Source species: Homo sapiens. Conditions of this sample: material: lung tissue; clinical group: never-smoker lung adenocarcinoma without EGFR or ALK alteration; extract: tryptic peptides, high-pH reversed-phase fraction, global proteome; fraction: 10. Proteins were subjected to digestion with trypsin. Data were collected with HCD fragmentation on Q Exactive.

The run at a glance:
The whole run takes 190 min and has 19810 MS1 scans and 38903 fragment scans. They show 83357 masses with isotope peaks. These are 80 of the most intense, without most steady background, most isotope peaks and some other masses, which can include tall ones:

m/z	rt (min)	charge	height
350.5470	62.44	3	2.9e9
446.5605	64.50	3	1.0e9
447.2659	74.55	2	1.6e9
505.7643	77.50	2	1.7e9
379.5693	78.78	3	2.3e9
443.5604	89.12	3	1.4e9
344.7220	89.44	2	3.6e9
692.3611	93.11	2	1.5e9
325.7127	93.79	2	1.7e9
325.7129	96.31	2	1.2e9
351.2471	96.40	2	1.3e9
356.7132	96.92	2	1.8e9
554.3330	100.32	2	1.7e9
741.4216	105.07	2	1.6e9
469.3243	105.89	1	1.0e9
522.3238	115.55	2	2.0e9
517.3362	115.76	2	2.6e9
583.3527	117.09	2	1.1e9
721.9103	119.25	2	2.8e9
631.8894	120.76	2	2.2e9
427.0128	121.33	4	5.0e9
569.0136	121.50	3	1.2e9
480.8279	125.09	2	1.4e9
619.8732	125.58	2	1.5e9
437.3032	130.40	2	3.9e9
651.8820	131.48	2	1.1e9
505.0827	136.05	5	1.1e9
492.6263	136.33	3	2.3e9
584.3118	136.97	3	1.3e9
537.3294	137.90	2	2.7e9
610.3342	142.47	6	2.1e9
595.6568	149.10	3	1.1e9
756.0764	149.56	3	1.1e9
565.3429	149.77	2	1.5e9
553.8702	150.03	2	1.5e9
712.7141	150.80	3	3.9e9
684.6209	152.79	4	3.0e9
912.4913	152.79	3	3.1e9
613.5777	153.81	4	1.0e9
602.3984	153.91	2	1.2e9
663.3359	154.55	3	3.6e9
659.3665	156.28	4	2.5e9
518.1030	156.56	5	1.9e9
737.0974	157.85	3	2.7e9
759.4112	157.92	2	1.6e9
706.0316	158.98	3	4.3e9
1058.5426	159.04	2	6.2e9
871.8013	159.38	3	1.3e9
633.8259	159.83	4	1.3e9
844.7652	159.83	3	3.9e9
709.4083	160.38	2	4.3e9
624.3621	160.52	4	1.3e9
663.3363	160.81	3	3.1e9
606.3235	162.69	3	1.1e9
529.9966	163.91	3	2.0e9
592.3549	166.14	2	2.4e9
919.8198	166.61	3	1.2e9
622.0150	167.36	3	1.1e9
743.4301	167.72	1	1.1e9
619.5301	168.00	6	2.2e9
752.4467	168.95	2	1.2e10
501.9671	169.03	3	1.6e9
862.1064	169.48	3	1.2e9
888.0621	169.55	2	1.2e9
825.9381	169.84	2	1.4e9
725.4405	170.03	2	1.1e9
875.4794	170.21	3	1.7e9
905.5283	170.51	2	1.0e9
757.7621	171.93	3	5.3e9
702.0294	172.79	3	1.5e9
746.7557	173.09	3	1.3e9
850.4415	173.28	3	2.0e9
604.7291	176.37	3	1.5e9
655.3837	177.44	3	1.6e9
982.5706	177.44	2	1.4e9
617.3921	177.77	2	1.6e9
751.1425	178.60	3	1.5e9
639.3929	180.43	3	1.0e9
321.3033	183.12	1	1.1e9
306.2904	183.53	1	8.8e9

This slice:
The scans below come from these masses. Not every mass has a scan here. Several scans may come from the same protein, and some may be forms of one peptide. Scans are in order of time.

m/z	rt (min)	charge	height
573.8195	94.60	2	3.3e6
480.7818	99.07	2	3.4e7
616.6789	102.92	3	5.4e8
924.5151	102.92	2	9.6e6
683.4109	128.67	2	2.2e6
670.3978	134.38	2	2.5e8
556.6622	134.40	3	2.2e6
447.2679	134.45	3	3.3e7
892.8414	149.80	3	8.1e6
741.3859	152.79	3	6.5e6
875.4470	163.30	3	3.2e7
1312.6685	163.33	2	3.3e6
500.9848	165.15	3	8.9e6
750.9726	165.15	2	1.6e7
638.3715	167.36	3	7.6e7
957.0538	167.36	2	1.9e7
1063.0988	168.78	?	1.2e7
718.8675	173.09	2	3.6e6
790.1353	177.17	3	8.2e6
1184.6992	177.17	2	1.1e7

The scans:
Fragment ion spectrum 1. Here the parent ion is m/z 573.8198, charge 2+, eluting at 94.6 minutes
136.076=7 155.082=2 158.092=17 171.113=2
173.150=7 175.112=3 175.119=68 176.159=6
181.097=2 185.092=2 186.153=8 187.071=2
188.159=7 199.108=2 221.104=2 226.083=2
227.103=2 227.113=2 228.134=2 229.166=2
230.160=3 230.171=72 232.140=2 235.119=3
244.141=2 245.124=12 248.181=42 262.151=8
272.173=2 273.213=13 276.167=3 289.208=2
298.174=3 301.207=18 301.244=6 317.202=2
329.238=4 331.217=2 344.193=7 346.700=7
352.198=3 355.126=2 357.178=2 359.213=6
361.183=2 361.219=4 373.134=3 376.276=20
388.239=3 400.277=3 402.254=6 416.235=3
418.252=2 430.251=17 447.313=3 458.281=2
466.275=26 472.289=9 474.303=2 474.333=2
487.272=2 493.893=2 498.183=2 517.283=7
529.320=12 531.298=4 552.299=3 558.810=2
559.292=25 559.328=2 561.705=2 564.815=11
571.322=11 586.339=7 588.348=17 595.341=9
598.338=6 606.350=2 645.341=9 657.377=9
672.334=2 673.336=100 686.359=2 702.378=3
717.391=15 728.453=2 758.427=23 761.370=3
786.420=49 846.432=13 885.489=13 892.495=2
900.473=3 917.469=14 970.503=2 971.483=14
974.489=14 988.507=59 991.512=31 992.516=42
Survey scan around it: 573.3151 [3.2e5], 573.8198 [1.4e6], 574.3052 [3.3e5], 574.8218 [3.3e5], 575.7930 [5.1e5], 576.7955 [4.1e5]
Sequences that fit: {"(+229.16)-AEENIVSR": "99%"}
Peak assignments: y1-17 (158.09), y1 (175.12), internal NI (228.13), whole tag (230.17), y2-18 (244.14), y2-17 (245.12), y2 (262.15), a1 (273.21), b1 (301.21), y3-17 (344.19), internal EEN-18 (355.13), internal ENI (357.18), y3 (361.22), internal EEN (373.13), a2 (402.25), b2 (430.25), y4 (474.30), a3 (531.30), b3 (559.29), p-18^2+ (564.82), y5-17 (571.32), y5 (588.35), a4 (645.34), b4 (673.34), y6 (717.39), a5 (758.43), b5 (786.42), y7 (846.43), b6 (885.49)

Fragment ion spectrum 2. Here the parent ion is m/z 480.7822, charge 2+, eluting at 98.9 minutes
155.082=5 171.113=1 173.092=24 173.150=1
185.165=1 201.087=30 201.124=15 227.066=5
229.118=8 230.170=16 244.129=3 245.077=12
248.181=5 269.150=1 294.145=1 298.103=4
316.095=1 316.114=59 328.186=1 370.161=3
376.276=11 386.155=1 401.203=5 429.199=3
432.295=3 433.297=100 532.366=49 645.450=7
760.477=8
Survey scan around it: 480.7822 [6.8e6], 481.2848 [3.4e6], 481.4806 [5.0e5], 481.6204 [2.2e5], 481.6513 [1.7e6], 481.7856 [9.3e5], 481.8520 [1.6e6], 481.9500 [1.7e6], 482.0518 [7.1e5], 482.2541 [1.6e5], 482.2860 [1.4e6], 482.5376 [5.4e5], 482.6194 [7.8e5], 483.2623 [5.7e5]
Sequences that fit: {"AEDLVGK(+229.16)": "98%"}
Peak assignments: a2 (173.09), b2 (201.09), internal DL-28 (201.12), internal ED-18 (227.07), internal DL (229.12), whole tag (230.17), internal ED (245.08), b3-18 (298.10), b3 (316.11), internal DLV (328.19), y1 (376.28), a4 (401.20), b4 (429.20), y2 (433.30), y3 (532.37), y4 (645.45), y5 (760.48)

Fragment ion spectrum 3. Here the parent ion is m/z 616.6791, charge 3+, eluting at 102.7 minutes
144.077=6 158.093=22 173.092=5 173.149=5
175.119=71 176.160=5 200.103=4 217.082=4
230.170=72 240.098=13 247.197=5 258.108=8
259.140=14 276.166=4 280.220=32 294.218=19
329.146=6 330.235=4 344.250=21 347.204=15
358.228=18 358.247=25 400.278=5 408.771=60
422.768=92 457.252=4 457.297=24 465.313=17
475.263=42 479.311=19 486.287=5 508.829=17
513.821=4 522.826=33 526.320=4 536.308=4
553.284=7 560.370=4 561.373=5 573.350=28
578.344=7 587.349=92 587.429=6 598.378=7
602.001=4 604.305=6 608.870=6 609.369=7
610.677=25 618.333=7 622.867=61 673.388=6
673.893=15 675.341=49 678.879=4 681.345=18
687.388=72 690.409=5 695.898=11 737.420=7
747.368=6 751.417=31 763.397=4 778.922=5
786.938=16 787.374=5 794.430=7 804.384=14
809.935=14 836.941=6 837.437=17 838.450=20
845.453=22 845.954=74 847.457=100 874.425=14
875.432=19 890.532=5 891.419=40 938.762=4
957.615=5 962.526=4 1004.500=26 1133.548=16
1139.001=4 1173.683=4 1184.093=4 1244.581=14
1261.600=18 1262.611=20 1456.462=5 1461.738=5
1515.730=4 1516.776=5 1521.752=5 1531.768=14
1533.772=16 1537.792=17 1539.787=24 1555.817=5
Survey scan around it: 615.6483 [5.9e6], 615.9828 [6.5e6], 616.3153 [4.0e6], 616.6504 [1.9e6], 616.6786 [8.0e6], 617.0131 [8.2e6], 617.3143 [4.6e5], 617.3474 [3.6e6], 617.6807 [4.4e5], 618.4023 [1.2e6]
Sequences that fit: {"(+229.16)-K(+229.16)QELSEAEQATR": "99%"}
Peak assignments: y1-17 (158.09), internal AT (173.09), y1 (175.12), internal QA (200.10), internal SE (217.08), whole tag (230.17), internal QE-18 (240.10), internal QE (258.11), y2-17 (259.14), y2 (276.17), b1^2+ (294.22), internal AEQ (329.15), y3 (347.20), b2^2+ (358.25), b3^2+ (422.77), y4-18 (457.25), y4 (475.26), b4^2+ (479.31), b5-18^2+ (513.82), b5^2+ (522.83), b6-18^2+ (578.34), b6^2+ (587.35), b1 (587.43), y5 (604.31), p-18^3+ (610.68), b7^2+ (622.87), y6 (675.34), b8-17^2+ (678.88), b8^2+ (687.39), b9^2+ (751.42), b10^2+ (786.94), y7 (804.38), y8 (891.42), b4 (957.62), y9 (1004.50), y10 (1133.55), b6 (1173.68), y11-17 (1244.58), y11 (1261.60), y11 iso1 (1262.61)

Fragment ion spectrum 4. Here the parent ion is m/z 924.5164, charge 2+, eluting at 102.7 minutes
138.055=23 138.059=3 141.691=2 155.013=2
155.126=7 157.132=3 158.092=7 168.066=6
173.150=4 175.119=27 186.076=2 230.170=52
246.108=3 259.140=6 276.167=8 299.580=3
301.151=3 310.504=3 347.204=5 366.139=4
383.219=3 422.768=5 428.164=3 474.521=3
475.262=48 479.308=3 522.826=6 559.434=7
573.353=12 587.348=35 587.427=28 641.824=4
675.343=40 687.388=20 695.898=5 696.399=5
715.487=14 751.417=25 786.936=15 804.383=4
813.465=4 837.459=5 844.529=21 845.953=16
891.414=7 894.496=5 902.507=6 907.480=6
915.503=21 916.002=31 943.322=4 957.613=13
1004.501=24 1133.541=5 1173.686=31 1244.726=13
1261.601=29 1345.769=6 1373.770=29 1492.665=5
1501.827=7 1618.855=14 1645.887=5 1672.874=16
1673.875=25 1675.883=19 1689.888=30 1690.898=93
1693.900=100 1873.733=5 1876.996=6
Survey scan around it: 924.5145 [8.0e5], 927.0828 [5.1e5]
The same neutral mass as scan 3, in a different charge state and at about the same time. Shared peaks include scan 3's y3, y4, y6, y7, y8, y9, y10 and y11.
Sequences that fit: {"(+229.16)-K(+229.16)QELSEAEQATR": "99%"}
Peak assignments: y1-17 (158.09), y1 (175.12), whole tag (230.17), y2-17 (259.14), y2 (276.17), internal QAT (301.15), y3 (347.20), y4 (475.26), a1 (559.43), b6^2+ (587.35), b1 (587.43), y6 (675.34), b8^2+ (687.39), b2 (715.49), b9^2+ (751.42), b10^2+ (786.94), y7 (804.38), b11^2+ (837.46), b3 (844.53), y8 (891.41), p-18^2+ (915.50), p-17^2+ (916.00), b4 (957.61), y9 (1004.50), y10 (1133.54), b6 (1173.69), b7 (1244.73), y11 (1261.60), a8 (1345.77), b8 (1373.77), b9 (1501.83)

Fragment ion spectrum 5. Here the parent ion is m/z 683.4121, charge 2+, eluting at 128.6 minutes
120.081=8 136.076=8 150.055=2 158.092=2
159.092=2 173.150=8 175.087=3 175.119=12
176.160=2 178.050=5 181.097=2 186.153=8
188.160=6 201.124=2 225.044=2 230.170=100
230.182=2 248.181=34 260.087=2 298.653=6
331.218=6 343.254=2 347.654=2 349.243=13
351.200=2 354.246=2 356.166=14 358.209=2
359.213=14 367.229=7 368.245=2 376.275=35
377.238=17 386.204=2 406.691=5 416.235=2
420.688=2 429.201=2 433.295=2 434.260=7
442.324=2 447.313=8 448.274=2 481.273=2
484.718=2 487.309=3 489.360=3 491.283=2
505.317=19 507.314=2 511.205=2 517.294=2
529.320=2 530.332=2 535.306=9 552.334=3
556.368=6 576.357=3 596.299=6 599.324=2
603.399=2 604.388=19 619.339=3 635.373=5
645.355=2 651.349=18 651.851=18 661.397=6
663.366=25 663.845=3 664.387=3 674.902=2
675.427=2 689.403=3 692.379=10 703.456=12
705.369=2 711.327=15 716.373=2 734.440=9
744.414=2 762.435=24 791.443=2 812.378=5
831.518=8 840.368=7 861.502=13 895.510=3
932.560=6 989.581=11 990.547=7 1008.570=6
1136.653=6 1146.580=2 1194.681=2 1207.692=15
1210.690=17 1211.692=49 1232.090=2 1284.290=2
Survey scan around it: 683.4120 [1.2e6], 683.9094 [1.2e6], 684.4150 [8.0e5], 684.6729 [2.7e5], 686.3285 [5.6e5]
Sequences that fit: {"(+229.16)-FGTQVVEK(+229.16)": "99%"}
Peak assignments: immonium F (120.08), whole tag (230.17), a1 (349.24), y1 (376.28), b1 (377.24), internal GTQV (386.20), b2 (434.26), y2-18 (487.31), y2 (505.32), a3 (507.31), b3-18 (517.29), b3 (535.31), y3 (604.39), a4 (635.37), b4-18 (645.36), b4 (663.37), p-17^2+ (674.90), y4 (703.46), a5 (734.44), b5 (762.44), y5 (831.52), b6 (861.50), y6 (932.56), y7 (989.58), b7 (990.55)

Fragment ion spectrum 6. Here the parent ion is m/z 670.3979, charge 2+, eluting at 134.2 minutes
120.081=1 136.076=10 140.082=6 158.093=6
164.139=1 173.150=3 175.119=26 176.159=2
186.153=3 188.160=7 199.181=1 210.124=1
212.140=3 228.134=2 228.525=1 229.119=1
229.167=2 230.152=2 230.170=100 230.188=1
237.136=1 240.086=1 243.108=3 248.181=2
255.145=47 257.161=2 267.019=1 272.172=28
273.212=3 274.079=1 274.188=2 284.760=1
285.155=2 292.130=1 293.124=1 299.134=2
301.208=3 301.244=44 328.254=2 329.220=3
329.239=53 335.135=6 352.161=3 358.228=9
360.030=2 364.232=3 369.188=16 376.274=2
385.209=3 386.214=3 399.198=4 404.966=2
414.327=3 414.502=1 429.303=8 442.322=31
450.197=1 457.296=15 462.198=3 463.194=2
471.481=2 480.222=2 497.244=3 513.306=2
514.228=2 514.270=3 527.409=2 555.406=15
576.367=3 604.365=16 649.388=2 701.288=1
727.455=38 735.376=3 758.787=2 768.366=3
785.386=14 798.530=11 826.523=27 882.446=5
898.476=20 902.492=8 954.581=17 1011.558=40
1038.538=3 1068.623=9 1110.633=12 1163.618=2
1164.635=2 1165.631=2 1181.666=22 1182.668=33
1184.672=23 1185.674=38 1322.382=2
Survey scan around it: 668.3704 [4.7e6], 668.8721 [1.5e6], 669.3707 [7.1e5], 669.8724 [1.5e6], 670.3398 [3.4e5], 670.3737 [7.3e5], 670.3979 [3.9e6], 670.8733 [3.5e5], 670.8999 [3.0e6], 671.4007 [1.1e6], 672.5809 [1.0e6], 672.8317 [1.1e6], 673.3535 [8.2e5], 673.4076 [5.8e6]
Sequences that fit: {"(+229.16)-VLLDGVQNPR": "99%"}
Peak assignments: y1-17 (158.09), y1 (175.12), internal VQ (228.13), internal LD (229.12), whole tag (230.17), internal QN (243.11), y2-17 (255.15), y2 (272.17), internal GVQ (285.16), a1 (301.24), b1 (329.24), y3-17 (369.19), internal LDGV (385.21), y3 (386.21), internal GVQN (399.20), a2 (414.33), b2 (442.32), y4-17 (497.24), y4 (514.27), a3 (527.41), b3 (555.41), b5 (727.46), y7-17 (768.37), y7 (785.39), a6 (798.53), b6 (826.52), y8 (898.48), b7 (954.58), y9 (1011.56), b8 (1068.62)

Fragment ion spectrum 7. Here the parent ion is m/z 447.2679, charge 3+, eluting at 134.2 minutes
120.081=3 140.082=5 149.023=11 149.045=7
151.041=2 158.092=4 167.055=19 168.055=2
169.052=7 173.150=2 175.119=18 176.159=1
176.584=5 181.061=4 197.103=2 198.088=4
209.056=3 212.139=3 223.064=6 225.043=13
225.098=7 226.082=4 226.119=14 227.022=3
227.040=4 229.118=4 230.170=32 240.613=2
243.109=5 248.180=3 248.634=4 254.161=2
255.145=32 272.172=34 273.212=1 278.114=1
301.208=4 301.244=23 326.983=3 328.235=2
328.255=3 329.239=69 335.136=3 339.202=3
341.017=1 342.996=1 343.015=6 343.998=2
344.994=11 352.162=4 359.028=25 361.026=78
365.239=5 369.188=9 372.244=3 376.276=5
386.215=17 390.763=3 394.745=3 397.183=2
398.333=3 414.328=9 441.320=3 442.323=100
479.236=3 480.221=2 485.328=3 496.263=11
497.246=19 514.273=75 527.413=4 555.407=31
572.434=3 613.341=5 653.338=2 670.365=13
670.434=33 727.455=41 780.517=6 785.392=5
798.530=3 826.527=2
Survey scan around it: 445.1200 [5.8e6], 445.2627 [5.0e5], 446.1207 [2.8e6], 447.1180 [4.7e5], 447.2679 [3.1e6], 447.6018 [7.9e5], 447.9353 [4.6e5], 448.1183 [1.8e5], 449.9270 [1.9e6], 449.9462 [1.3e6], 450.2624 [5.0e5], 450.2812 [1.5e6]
The same neutral mass as scan 6, in a different charge state and at about the same time. Recurring here: scan 6's b3, b5, b6, y1, y2, y3, y4 and y7.
Sequences that fit: {"(+229.16)-VLLDGVQNPR": "99%"}
Peak assignments: y1-17 (158.09), y1 (175.12), internal LD (229.12), whole tag (230.17), internal QN (243.11), y2-18 (254.16), y2-17 (255.15), y2 (272.17), a1 (301.24), b1 (329.24), y3-17 (369.19), y3 (386.22), a2 (414.33), b2 (442.32), y4-18 (496.26), y4-17 (497.25), y4 (514.27), a3 (527.41), b3 (555.41), y5 (613.34), y6-17 (653.34), y6 (670.37), b4 (670.43), b5 (727.46), y7 (785.39), a6 (798.53), b6 (826.53)

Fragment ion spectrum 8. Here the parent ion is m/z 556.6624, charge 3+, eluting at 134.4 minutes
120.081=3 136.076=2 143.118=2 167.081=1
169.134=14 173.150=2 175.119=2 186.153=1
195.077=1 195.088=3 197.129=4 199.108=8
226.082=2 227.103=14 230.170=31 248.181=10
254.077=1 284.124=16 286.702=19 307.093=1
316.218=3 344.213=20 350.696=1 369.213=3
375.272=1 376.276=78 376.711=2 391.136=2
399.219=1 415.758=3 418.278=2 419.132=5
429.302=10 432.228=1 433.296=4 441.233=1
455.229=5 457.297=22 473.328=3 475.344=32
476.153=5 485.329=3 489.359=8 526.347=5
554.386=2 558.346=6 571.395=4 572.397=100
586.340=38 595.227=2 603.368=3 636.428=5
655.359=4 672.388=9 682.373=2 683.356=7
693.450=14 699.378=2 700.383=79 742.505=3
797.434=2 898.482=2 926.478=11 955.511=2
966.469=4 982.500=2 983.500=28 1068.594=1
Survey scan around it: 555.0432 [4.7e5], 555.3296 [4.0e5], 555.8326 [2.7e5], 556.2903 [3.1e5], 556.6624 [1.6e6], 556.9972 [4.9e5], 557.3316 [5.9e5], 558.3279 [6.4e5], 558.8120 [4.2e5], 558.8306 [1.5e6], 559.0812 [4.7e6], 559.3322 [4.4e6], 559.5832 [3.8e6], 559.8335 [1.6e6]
Sequences that fit: {"(+229.16)-NIENPEGIPVK(+229.16)": "99%"}
Peak assignments: internal PV-28 (169.13), internal PV (197.13), internal PE-28 (199.11), internal PE (227.10), whole tag (230.17), internal PEG (284.12), y3^2+ (286.70), a1 (316.22), b1 (344.21), y1 (376.28), a2 (429.30), b2 (457.30), y2 (475.34), y3-18 (554.39), a3 (558.35), y3 (572.40), b3 (586.34), a4 (672.39), b4-18 (682.37), b4-17 (683.36), b4 (700.38), y5 (742.51), b5 (797.43), a6 (898.48), b6 (926.48), a7 (955.51), b7-17 (966.47), b7 (983.50)

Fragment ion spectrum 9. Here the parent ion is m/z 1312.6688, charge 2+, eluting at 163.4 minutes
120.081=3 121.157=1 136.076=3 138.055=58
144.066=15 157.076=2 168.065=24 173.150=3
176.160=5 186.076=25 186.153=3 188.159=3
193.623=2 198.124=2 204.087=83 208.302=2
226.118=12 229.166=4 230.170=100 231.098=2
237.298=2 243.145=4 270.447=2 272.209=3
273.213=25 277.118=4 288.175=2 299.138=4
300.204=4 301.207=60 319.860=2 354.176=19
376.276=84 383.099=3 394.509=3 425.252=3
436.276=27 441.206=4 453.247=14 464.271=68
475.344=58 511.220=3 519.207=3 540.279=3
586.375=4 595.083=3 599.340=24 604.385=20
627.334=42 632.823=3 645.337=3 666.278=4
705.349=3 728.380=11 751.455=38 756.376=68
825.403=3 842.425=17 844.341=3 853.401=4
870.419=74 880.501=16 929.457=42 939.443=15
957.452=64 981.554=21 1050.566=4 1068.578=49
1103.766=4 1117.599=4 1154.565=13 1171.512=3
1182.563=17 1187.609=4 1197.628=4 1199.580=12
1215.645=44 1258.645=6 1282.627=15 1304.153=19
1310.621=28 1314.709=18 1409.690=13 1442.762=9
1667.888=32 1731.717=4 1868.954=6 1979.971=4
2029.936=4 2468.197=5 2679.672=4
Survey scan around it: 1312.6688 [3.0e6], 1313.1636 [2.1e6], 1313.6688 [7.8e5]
Sequences that fit: {"(+229.16)-AYYENSPQQVFSTEFEVK(+229.16)": "99%"}
Peak assignments: immonium F (120.08), immonium Y (136.08), internal PQ-28 (198.12), internal PQ (226.12), whole tag (230.17), internal TE (231.10), a1 (273.21), internal EF (277.12), b1 (301.21), internal PQQ (354.18), y1 (376.28), a2 (436.28), internal SPQQ (441.21), internal PQQV (453.25), b2 (464.27), y2 (475.34), y3-18 (586.38), a3 (599.34), y3 (604.39), b3 (627.33), a4 (728.38), y4 (751.46), b4 (756.38), a5 (842.43), b5-17 (853.40), b5 (870.42), y5 (880.50), a6 (929.46), b6-18 (939.44), b6 (957.45), y6 (981.55), y7-18 (1050.57), y7 (1068.58), a8 (1154.57), b8 (1182.56), y8-18 (1197.63), y8 (1215.65), a9 (1282.63), p-17^2+ (1304.15), b9 (1310.62), y9 (1314.71), b10 (1409.69), y10 (1442.76), y12 (1667.89), y14 (1868.95)

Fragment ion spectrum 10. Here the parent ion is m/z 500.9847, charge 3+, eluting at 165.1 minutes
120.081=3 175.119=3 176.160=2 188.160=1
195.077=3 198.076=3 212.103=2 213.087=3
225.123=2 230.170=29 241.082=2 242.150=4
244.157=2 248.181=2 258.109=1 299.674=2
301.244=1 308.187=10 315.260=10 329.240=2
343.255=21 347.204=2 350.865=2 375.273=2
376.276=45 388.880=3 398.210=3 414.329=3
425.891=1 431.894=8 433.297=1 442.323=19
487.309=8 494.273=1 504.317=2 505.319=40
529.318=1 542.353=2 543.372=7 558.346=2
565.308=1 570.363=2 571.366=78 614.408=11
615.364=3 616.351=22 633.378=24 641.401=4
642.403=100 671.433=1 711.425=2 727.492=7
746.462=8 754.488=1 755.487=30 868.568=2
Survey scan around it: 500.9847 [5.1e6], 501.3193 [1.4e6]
Sequences that fit: {"(+229.16)-IVEAILQEK(+229.16)": "99%"}
Peak assignments: whole tag (230.17), internal LQ (242.15), y2-18^2+ (244.16), internal QE (258.11), y3-18^2+ (308.19), a1 (315.26), b1 (343.26), y1 (376.28), a2 (414.33), b2 (442.32), y2-18 (487.31), y2 (505.32), a3 (543.37), b3 (571.37), a4 (614.41), y3-18 (615.36), y3-17 (616.35), y3 (633.38), b4 (642.40), a5 (727.49), y4 (746.46), b5 (755.49), b6 (868.57)

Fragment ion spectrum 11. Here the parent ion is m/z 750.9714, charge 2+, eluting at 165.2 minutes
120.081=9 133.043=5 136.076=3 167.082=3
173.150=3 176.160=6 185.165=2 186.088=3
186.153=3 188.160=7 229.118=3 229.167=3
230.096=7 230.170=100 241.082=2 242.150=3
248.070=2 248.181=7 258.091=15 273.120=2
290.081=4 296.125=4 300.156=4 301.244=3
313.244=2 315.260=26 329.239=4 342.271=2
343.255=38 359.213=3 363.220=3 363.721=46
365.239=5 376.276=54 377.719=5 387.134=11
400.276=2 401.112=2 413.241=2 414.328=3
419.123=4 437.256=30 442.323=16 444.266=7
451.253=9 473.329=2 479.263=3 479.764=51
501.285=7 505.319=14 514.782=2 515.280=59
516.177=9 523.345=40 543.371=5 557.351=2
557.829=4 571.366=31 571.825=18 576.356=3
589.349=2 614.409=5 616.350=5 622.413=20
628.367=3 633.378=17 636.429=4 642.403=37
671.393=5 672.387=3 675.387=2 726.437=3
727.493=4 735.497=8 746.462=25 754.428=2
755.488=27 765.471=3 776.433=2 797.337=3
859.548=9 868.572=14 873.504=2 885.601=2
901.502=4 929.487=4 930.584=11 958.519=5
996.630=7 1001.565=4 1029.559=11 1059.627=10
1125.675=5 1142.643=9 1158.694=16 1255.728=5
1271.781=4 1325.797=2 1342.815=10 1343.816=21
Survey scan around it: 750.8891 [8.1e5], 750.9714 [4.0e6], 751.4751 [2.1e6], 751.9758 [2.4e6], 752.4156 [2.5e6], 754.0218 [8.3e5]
The same neutral mass as scan 10, in a different charge state and at about the same time. Recurring here: that scan's b3, b4, b5, b6, y1, y2, y3 and y4.
Sequences that fit: {"(+229.16)-IVEAILQEK(+229.16)": "99%"}
Peak assignments: whole tag (230.17), internal VEA (300.16), a1 (315.26), b1 (343.26), y1 (376.28), internal VEAI (413.24), a2 (414.33), b2 (442.32), y2 (505.32), a3 (543.37), b3 (571.37), a4 (614.41), y3-17 (616.35), y3 (633.38), b4 (642.40), a5 (727.49), y4 (746.46), b5 (755.49), y5 (859.55), b6 (868.57), y6 (930.58), b7 (996.63), y7 (1059.63), b8 (1125.68), y8 (1158.69)

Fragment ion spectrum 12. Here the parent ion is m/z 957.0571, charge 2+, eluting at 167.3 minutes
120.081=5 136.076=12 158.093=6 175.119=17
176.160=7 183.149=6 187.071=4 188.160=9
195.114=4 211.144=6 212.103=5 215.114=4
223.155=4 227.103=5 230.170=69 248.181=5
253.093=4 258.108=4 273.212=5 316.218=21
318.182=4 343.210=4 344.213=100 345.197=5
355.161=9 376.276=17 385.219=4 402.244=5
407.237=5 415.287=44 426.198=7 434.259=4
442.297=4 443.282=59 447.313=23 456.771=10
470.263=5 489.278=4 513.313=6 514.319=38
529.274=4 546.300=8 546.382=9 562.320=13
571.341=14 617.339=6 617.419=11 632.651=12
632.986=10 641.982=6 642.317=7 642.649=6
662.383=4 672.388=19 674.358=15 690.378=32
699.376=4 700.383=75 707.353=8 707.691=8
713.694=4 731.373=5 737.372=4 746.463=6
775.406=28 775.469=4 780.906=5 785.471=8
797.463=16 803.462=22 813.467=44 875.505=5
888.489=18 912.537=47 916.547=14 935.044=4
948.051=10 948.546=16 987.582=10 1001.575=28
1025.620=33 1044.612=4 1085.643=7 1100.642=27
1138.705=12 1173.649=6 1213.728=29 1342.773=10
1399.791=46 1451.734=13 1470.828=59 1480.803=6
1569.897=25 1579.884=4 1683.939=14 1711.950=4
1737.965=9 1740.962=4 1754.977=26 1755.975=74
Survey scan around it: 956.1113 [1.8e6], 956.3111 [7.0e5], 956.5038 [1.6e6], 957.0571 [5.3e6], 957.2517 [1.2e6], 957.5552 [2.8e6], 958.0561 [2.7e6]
Sequences that fit: {"(+229.16)-NVAGEIVLITGAGSGLGR": "99%"}
Peak assignments: y1-17 (158.09), y1 (175.12), internal GE (187.07), y2-17 (215.11), whole tag (230.17), internal AGE (258.11), a1 (316.22), b1 (344.21), y4-17 (385.22), y4 (402.24), a2 (415.29), b2 (443.28), y5 (489.28), b3 (514.32), y6-17 (529.27), y6 (546.30), b4 (571.34), y7 (617.34), a5 (672.39), y8 (674.36), b5 (700.38), y9 (775.41), a6 (785.47), b6 (813.47), y10 (888.49), b7 (912.54), p-18^2+ (948.05), p-17^2+ (948.55), y11 (1001.58), b8 (1025.62), y12 (1100.64), b9 (1138.71), y13 (1213.73), y14 (1342.77), y15 (1399.79), y16 (1470.83), y17 (1569.90)

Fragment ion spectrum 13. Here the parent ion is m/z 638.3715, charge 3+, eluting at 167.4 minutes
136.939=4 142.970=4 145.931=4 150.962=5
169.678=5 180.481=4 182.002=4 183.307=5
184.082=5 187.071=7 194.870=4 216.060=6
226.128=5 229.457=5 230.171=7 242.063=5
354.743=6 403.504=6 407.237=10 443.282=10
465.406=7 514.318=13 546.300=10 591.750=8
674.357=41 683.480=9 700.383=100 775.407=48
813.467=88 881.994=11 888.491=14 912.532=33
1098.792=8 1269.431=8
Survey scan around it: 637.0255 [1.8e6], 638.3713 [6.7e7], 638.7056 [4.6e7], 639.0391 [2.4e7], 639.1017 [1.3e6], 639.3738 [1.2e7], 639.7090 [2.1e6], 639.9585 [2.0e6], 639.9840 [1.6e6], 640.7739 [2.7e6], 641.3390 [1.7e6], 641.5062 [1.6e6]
Same neutral mass as scan 12, at another charge and at about the same time. Shared peaks include scan 12's b3, b5, b6, b7, y6, y8, y9 and y10.
Sequences that fit: {"(+229.16)-NVAGEIVLITGAGSGLGR": "99%"}
Peak assignments: internal GE (187.07), whole tag (230.17), b2 (443.28), b3 (514.32), y6 (546.30), y8 (674.36), b5 (700.38), y9 (775.41), b6 (813.47), y10 (888.49), b7 (912.53)

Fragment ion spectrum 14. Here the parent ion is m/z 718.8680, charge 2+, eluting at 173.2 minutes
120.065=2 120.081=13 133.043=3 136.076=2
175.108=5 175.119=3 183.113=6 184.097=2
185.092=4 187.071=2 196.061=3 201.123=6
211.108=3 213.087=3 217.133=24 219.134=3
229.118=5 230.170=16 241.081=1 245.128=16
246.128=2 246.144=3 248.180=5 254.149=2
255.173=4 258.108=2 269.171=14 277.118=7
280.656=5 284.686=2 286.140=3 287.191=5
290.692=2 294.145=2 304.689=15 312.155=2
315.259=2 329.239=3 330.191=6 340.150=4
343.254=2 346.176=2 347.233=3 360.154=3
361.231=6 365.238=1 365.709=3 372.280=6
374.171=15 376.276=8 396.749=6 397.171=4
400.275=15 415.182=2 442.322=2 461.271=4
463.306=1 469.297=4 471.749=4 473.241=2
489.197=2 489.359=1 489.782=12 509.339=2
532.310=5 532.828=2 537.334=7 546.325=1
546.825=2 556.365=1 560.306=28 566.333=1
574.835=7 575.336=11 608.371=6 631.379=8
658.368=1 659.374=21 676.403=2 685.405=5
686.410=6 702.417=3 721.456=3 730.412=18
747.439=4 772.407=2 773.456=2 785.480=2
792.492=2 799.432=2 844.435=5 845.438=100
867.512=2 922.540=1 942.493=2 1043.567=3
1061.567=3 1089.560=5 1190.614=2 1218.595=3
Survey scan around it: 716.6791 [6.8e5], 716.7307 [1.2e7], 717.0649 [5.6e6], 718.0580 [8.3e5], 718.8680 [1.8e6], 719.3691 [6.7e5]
Sequences that fit: {"(+229.16)-GIC(+57.02)VADPFEVT": "99%"}
Peak assignments: y1 (120.07), immonium F (120.08), immonium C(cam) (133.04), y2-18 (201.12), y2 (219.13), whole tag (230.17), internal VAD (286.14), b1 (287.19), internal DPF (360.15), a2 (372.28), internal PFE (374.17), b2 (400.28), internal PFEV (473.24), internal DPFE (489.20), a3 (532.31), b3 (560.31), a4 (631.38), b4 (659.37), a5 (702.42), b5 (730.41), b6 (845.44), b7 (942.49), a8 (1061.57), b8 (1089.56), a9 (1190.61), b9 (1218.60)

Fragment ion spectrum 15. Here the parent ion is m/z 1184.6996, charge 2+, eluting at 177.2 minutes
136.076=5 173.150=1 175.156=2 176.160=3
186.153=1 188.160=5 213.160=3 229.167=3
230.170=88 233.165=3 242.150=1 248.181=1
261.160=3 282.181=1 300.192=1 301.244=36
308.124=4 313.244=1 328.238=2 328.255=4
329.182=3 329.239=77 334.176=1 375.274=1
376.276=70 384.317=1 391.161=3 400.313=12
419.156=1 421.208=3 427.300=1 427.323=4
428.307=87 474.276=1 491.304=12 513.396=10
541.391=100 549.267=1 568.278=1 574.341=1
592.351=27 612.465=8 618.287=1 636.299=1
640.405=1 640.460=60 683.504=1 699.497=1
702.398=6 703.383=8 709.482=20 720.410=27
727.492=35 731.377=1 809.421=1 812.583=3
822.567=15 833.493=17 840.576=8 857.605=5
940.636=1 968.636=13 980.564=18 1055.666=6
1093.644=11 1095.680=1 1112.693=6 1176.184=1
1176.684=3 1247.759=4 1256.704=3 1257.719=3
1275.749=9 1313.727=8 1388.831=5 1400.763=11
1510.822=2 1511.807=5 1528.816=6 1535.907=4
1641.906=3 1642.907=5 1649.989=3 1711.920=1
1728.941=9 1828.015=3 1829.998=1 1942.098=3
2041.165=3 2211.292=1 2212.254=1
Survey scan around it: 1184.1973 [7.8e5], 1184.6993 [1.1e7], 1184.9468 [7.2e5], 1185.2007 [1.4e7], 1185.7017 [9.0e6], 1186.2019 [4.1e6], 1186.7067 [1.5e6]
Sequences that fit: {"(+229.16)-VVLVSLQSGYLFIQTDK(+229.16)": "99%"}
Peak assignments: immonium Y (136.08), internal VL (213.16), whole tag (230.17), internal LF-28 (233.17), internal LQ (242.15), internal LF (261.16), internal LVS-18 (282.18), internal LVS (300.19), a1 (301.24), internal SGY (308.12), internal SLQ (329.18), b1 (329.24), internal GYL (334.18), y1 (376.28), a2 (400.31), internal SGYL (421.21), b2 (428.31), y2-17 (474.28), y2 (491.30), a3 (513.40), b3 (541.39), y3-18 (574.34), y3 (592.35), a4 (612.47), b4 (640.46), a5 (699.50), y4-18 (702.40), y4-17 (703.38), b5-18 (709.48), y4 (720.41), b5 (727.49), a6 (812.58), b6-18 (822.57), y5 (833.49), b6 (840.58), a7 (940.64), b7 (968.64), y6 (980.56), b8 (1055.67), y7 (1093.64), b9 (1112.69), p-17^2+ (1176.18), p-17^2+ iso1 (1176.68), a10 (1247.76), y8 (1256.70), b10 (1275.75), y9 (1313.73), b11 (1388.83), y10 (1400.76), y11-18 (1510.82), y11-17 (1511.81), y11 (1528.82), b12 (1535.91), y12 (1641.91), y12 iso1 (1642.91), y13-17 (1711.92), y13 (1728.94), y14 (1828.02)

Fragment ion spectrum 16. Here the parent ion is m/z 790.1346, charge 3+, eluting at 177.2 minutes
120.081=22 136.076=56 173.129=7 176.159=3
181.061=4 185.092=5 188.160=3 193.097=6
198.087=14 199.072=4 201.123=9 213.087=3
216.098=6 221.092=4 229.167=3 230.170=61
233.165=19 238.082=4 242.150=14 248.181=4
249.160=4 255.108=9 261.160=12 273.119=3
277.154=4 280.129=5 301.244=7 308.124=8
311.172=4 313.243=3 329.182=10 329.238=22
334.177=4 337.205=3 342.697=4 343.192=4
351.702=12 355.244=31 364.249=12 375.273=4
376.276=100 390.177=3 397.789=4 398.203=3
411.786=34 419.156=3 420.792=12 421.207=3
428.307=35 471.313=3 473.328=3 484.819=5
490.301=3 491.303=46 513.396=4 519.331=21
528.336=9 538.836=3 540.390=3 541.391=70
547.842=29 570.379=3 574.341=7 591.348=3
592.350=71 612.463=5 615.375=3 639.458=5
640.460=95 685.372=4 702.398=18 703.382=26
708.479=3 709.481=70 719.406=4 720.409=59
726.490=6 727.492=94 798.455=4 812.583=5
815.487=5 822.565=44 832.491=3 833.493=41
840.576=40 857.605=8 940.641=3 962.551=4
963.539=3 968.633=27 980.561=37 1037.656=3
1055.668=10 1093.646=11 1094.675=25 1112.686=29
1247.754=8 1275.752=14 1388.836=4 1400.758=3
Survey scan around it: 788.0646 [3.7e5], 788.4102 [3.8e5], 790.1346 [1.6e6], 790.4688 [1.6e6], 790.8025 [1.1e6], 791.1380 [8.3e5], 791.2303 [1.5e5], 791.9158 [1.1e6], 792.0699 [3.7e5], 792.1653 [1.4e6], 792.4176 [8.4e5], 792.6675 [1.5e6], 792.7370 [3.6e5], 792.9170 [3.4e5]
The same neutral mass as scan 15, in a different charge state and at about the same time. Recurring here: that scan's y1, y2, y3, y4, y5, y6, y7 and y10.
Sequences that fit: {"(+229.16)-VVLVSLQSGYLFIQTDK(+229.16)": "99%"}
Peak assignments: immonium F (120.08), immonium Y (136.08), internal SL-28 (173.13), internal GY-28 (193.10), internal QS-18 (198.09), internal SL (201.12), internal QS (216.10), internal GY (221.09), whole tag (230.17), internal LF-28 (233.17), internal LQ (242.15), internal YL-28 (249.16), internal QSG-18 (255.11), internal LF (261.16), internal QSG (273.12), internal YL (277.15), a1 (301.24), internal SGY (308.12), internal SLQ-18 (311.17), internal SLQ (329.18), b1 (329.24), internal GYL (334.18), y4-18^2+ (351.70), y1 (376.28), internal SGYL (421.21), b2 (428.31), y2 (491.30), a3 (513.40), b3 (541.39), y3-18 (574.34), y3 (592.35), a4 (612.46), b4 (640.46), y4-18 (702.40), y4-17 (703.38), b5-18 (709.48), y4 (720.41), b5 (727.49), a6 (812.58), y5-18 (815.49), b6-18 (822.57), y5 (833.49), b6 (840.58), a7 (940.64), y6-18 (962.55), y6-17 (963.54), b7 (968.63), y6 (980.56), b8-18 (1037.66), b8 (1055.67), y7 (1093.65), b9-18 (1094.68), b9 (1112.69), a10 (1247.75), b10 (1275.75), b11 (1388.84), y10 (1400.76)

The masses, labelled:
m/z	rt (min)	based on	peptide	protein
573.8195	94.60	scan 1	(+229.16)-AEENIVSR	C3
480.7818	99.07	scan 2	AEDLVGK(+229.16)	C3 (or a close relative)
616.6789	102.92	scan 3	(+229.16)-K(+229.16)QELSEAEQATR	C3
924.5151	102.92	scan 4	(+229.16)-K(+229.16)QELSEAEQATR	C3
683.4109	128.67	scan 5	(+229.16)-FGTQVVEK(+229.16)	C3
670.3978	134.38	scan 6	(+229.16)-VLLDGVQNPR	C3
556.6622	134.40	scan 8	(+229.16)-NIENPEGIPVK(+229.16)	C3
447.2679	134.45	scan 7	(+229.16)-VLLDGVQNPR	C3
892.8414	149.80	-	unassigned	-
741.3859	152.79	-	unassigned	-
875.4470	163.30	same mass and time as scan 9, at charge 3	(+229.16)-AYYENSPQQVFSTEFEVK(+229.16)	C3
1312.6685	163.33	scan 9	(+229.16)-AYYENSPQQVFSTEFEVK(+229.16)	C3
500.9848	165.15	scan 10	(+229.16)-IVEAILQEK(+229.16)	SDR16C5
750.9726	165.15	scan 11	(+229.16)-IVEAILQEK(+229.16)	SDR16C5
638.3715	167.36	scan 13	(+229.16)-NVAGEIVLITGAGSGLGR	SDR16C5
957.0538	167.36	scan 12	(+229.16)-NVAGEIVLITGAGSGLGR	SDR16C5
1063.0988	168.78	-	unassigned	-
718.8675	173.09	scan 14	(+229.16)-GIC(+57.02)VADPFEVT	C3
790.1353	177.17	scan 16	(+229.16)-VVLVSLQSGYLFIQTDK(+229.16)	C3
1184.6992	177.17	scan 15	(+229.16)-VVLVSLQSGYLFIQTDK(+229.16)	C3

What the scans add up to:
- Scans 1, 2, 3, 4, 5, 6, 7, 8, 9, 14, 15 and 16: 9 peptides of Complement C3 (C3, P01024). These scans cover residues 112-136, 166-176, 208-225, 306-322, 428-439, 757-764 and 814-824 of its 1663 residues. 1 of the peptides could also come from a close relative.
- Scans 10, 11, 12 and 13: 2 peptides of Epidermal retinol dehydrogenase 2 (SDR16C5, Q8N3Y7). These scans cover residues 37-54 and 254-262 of its 309 residues.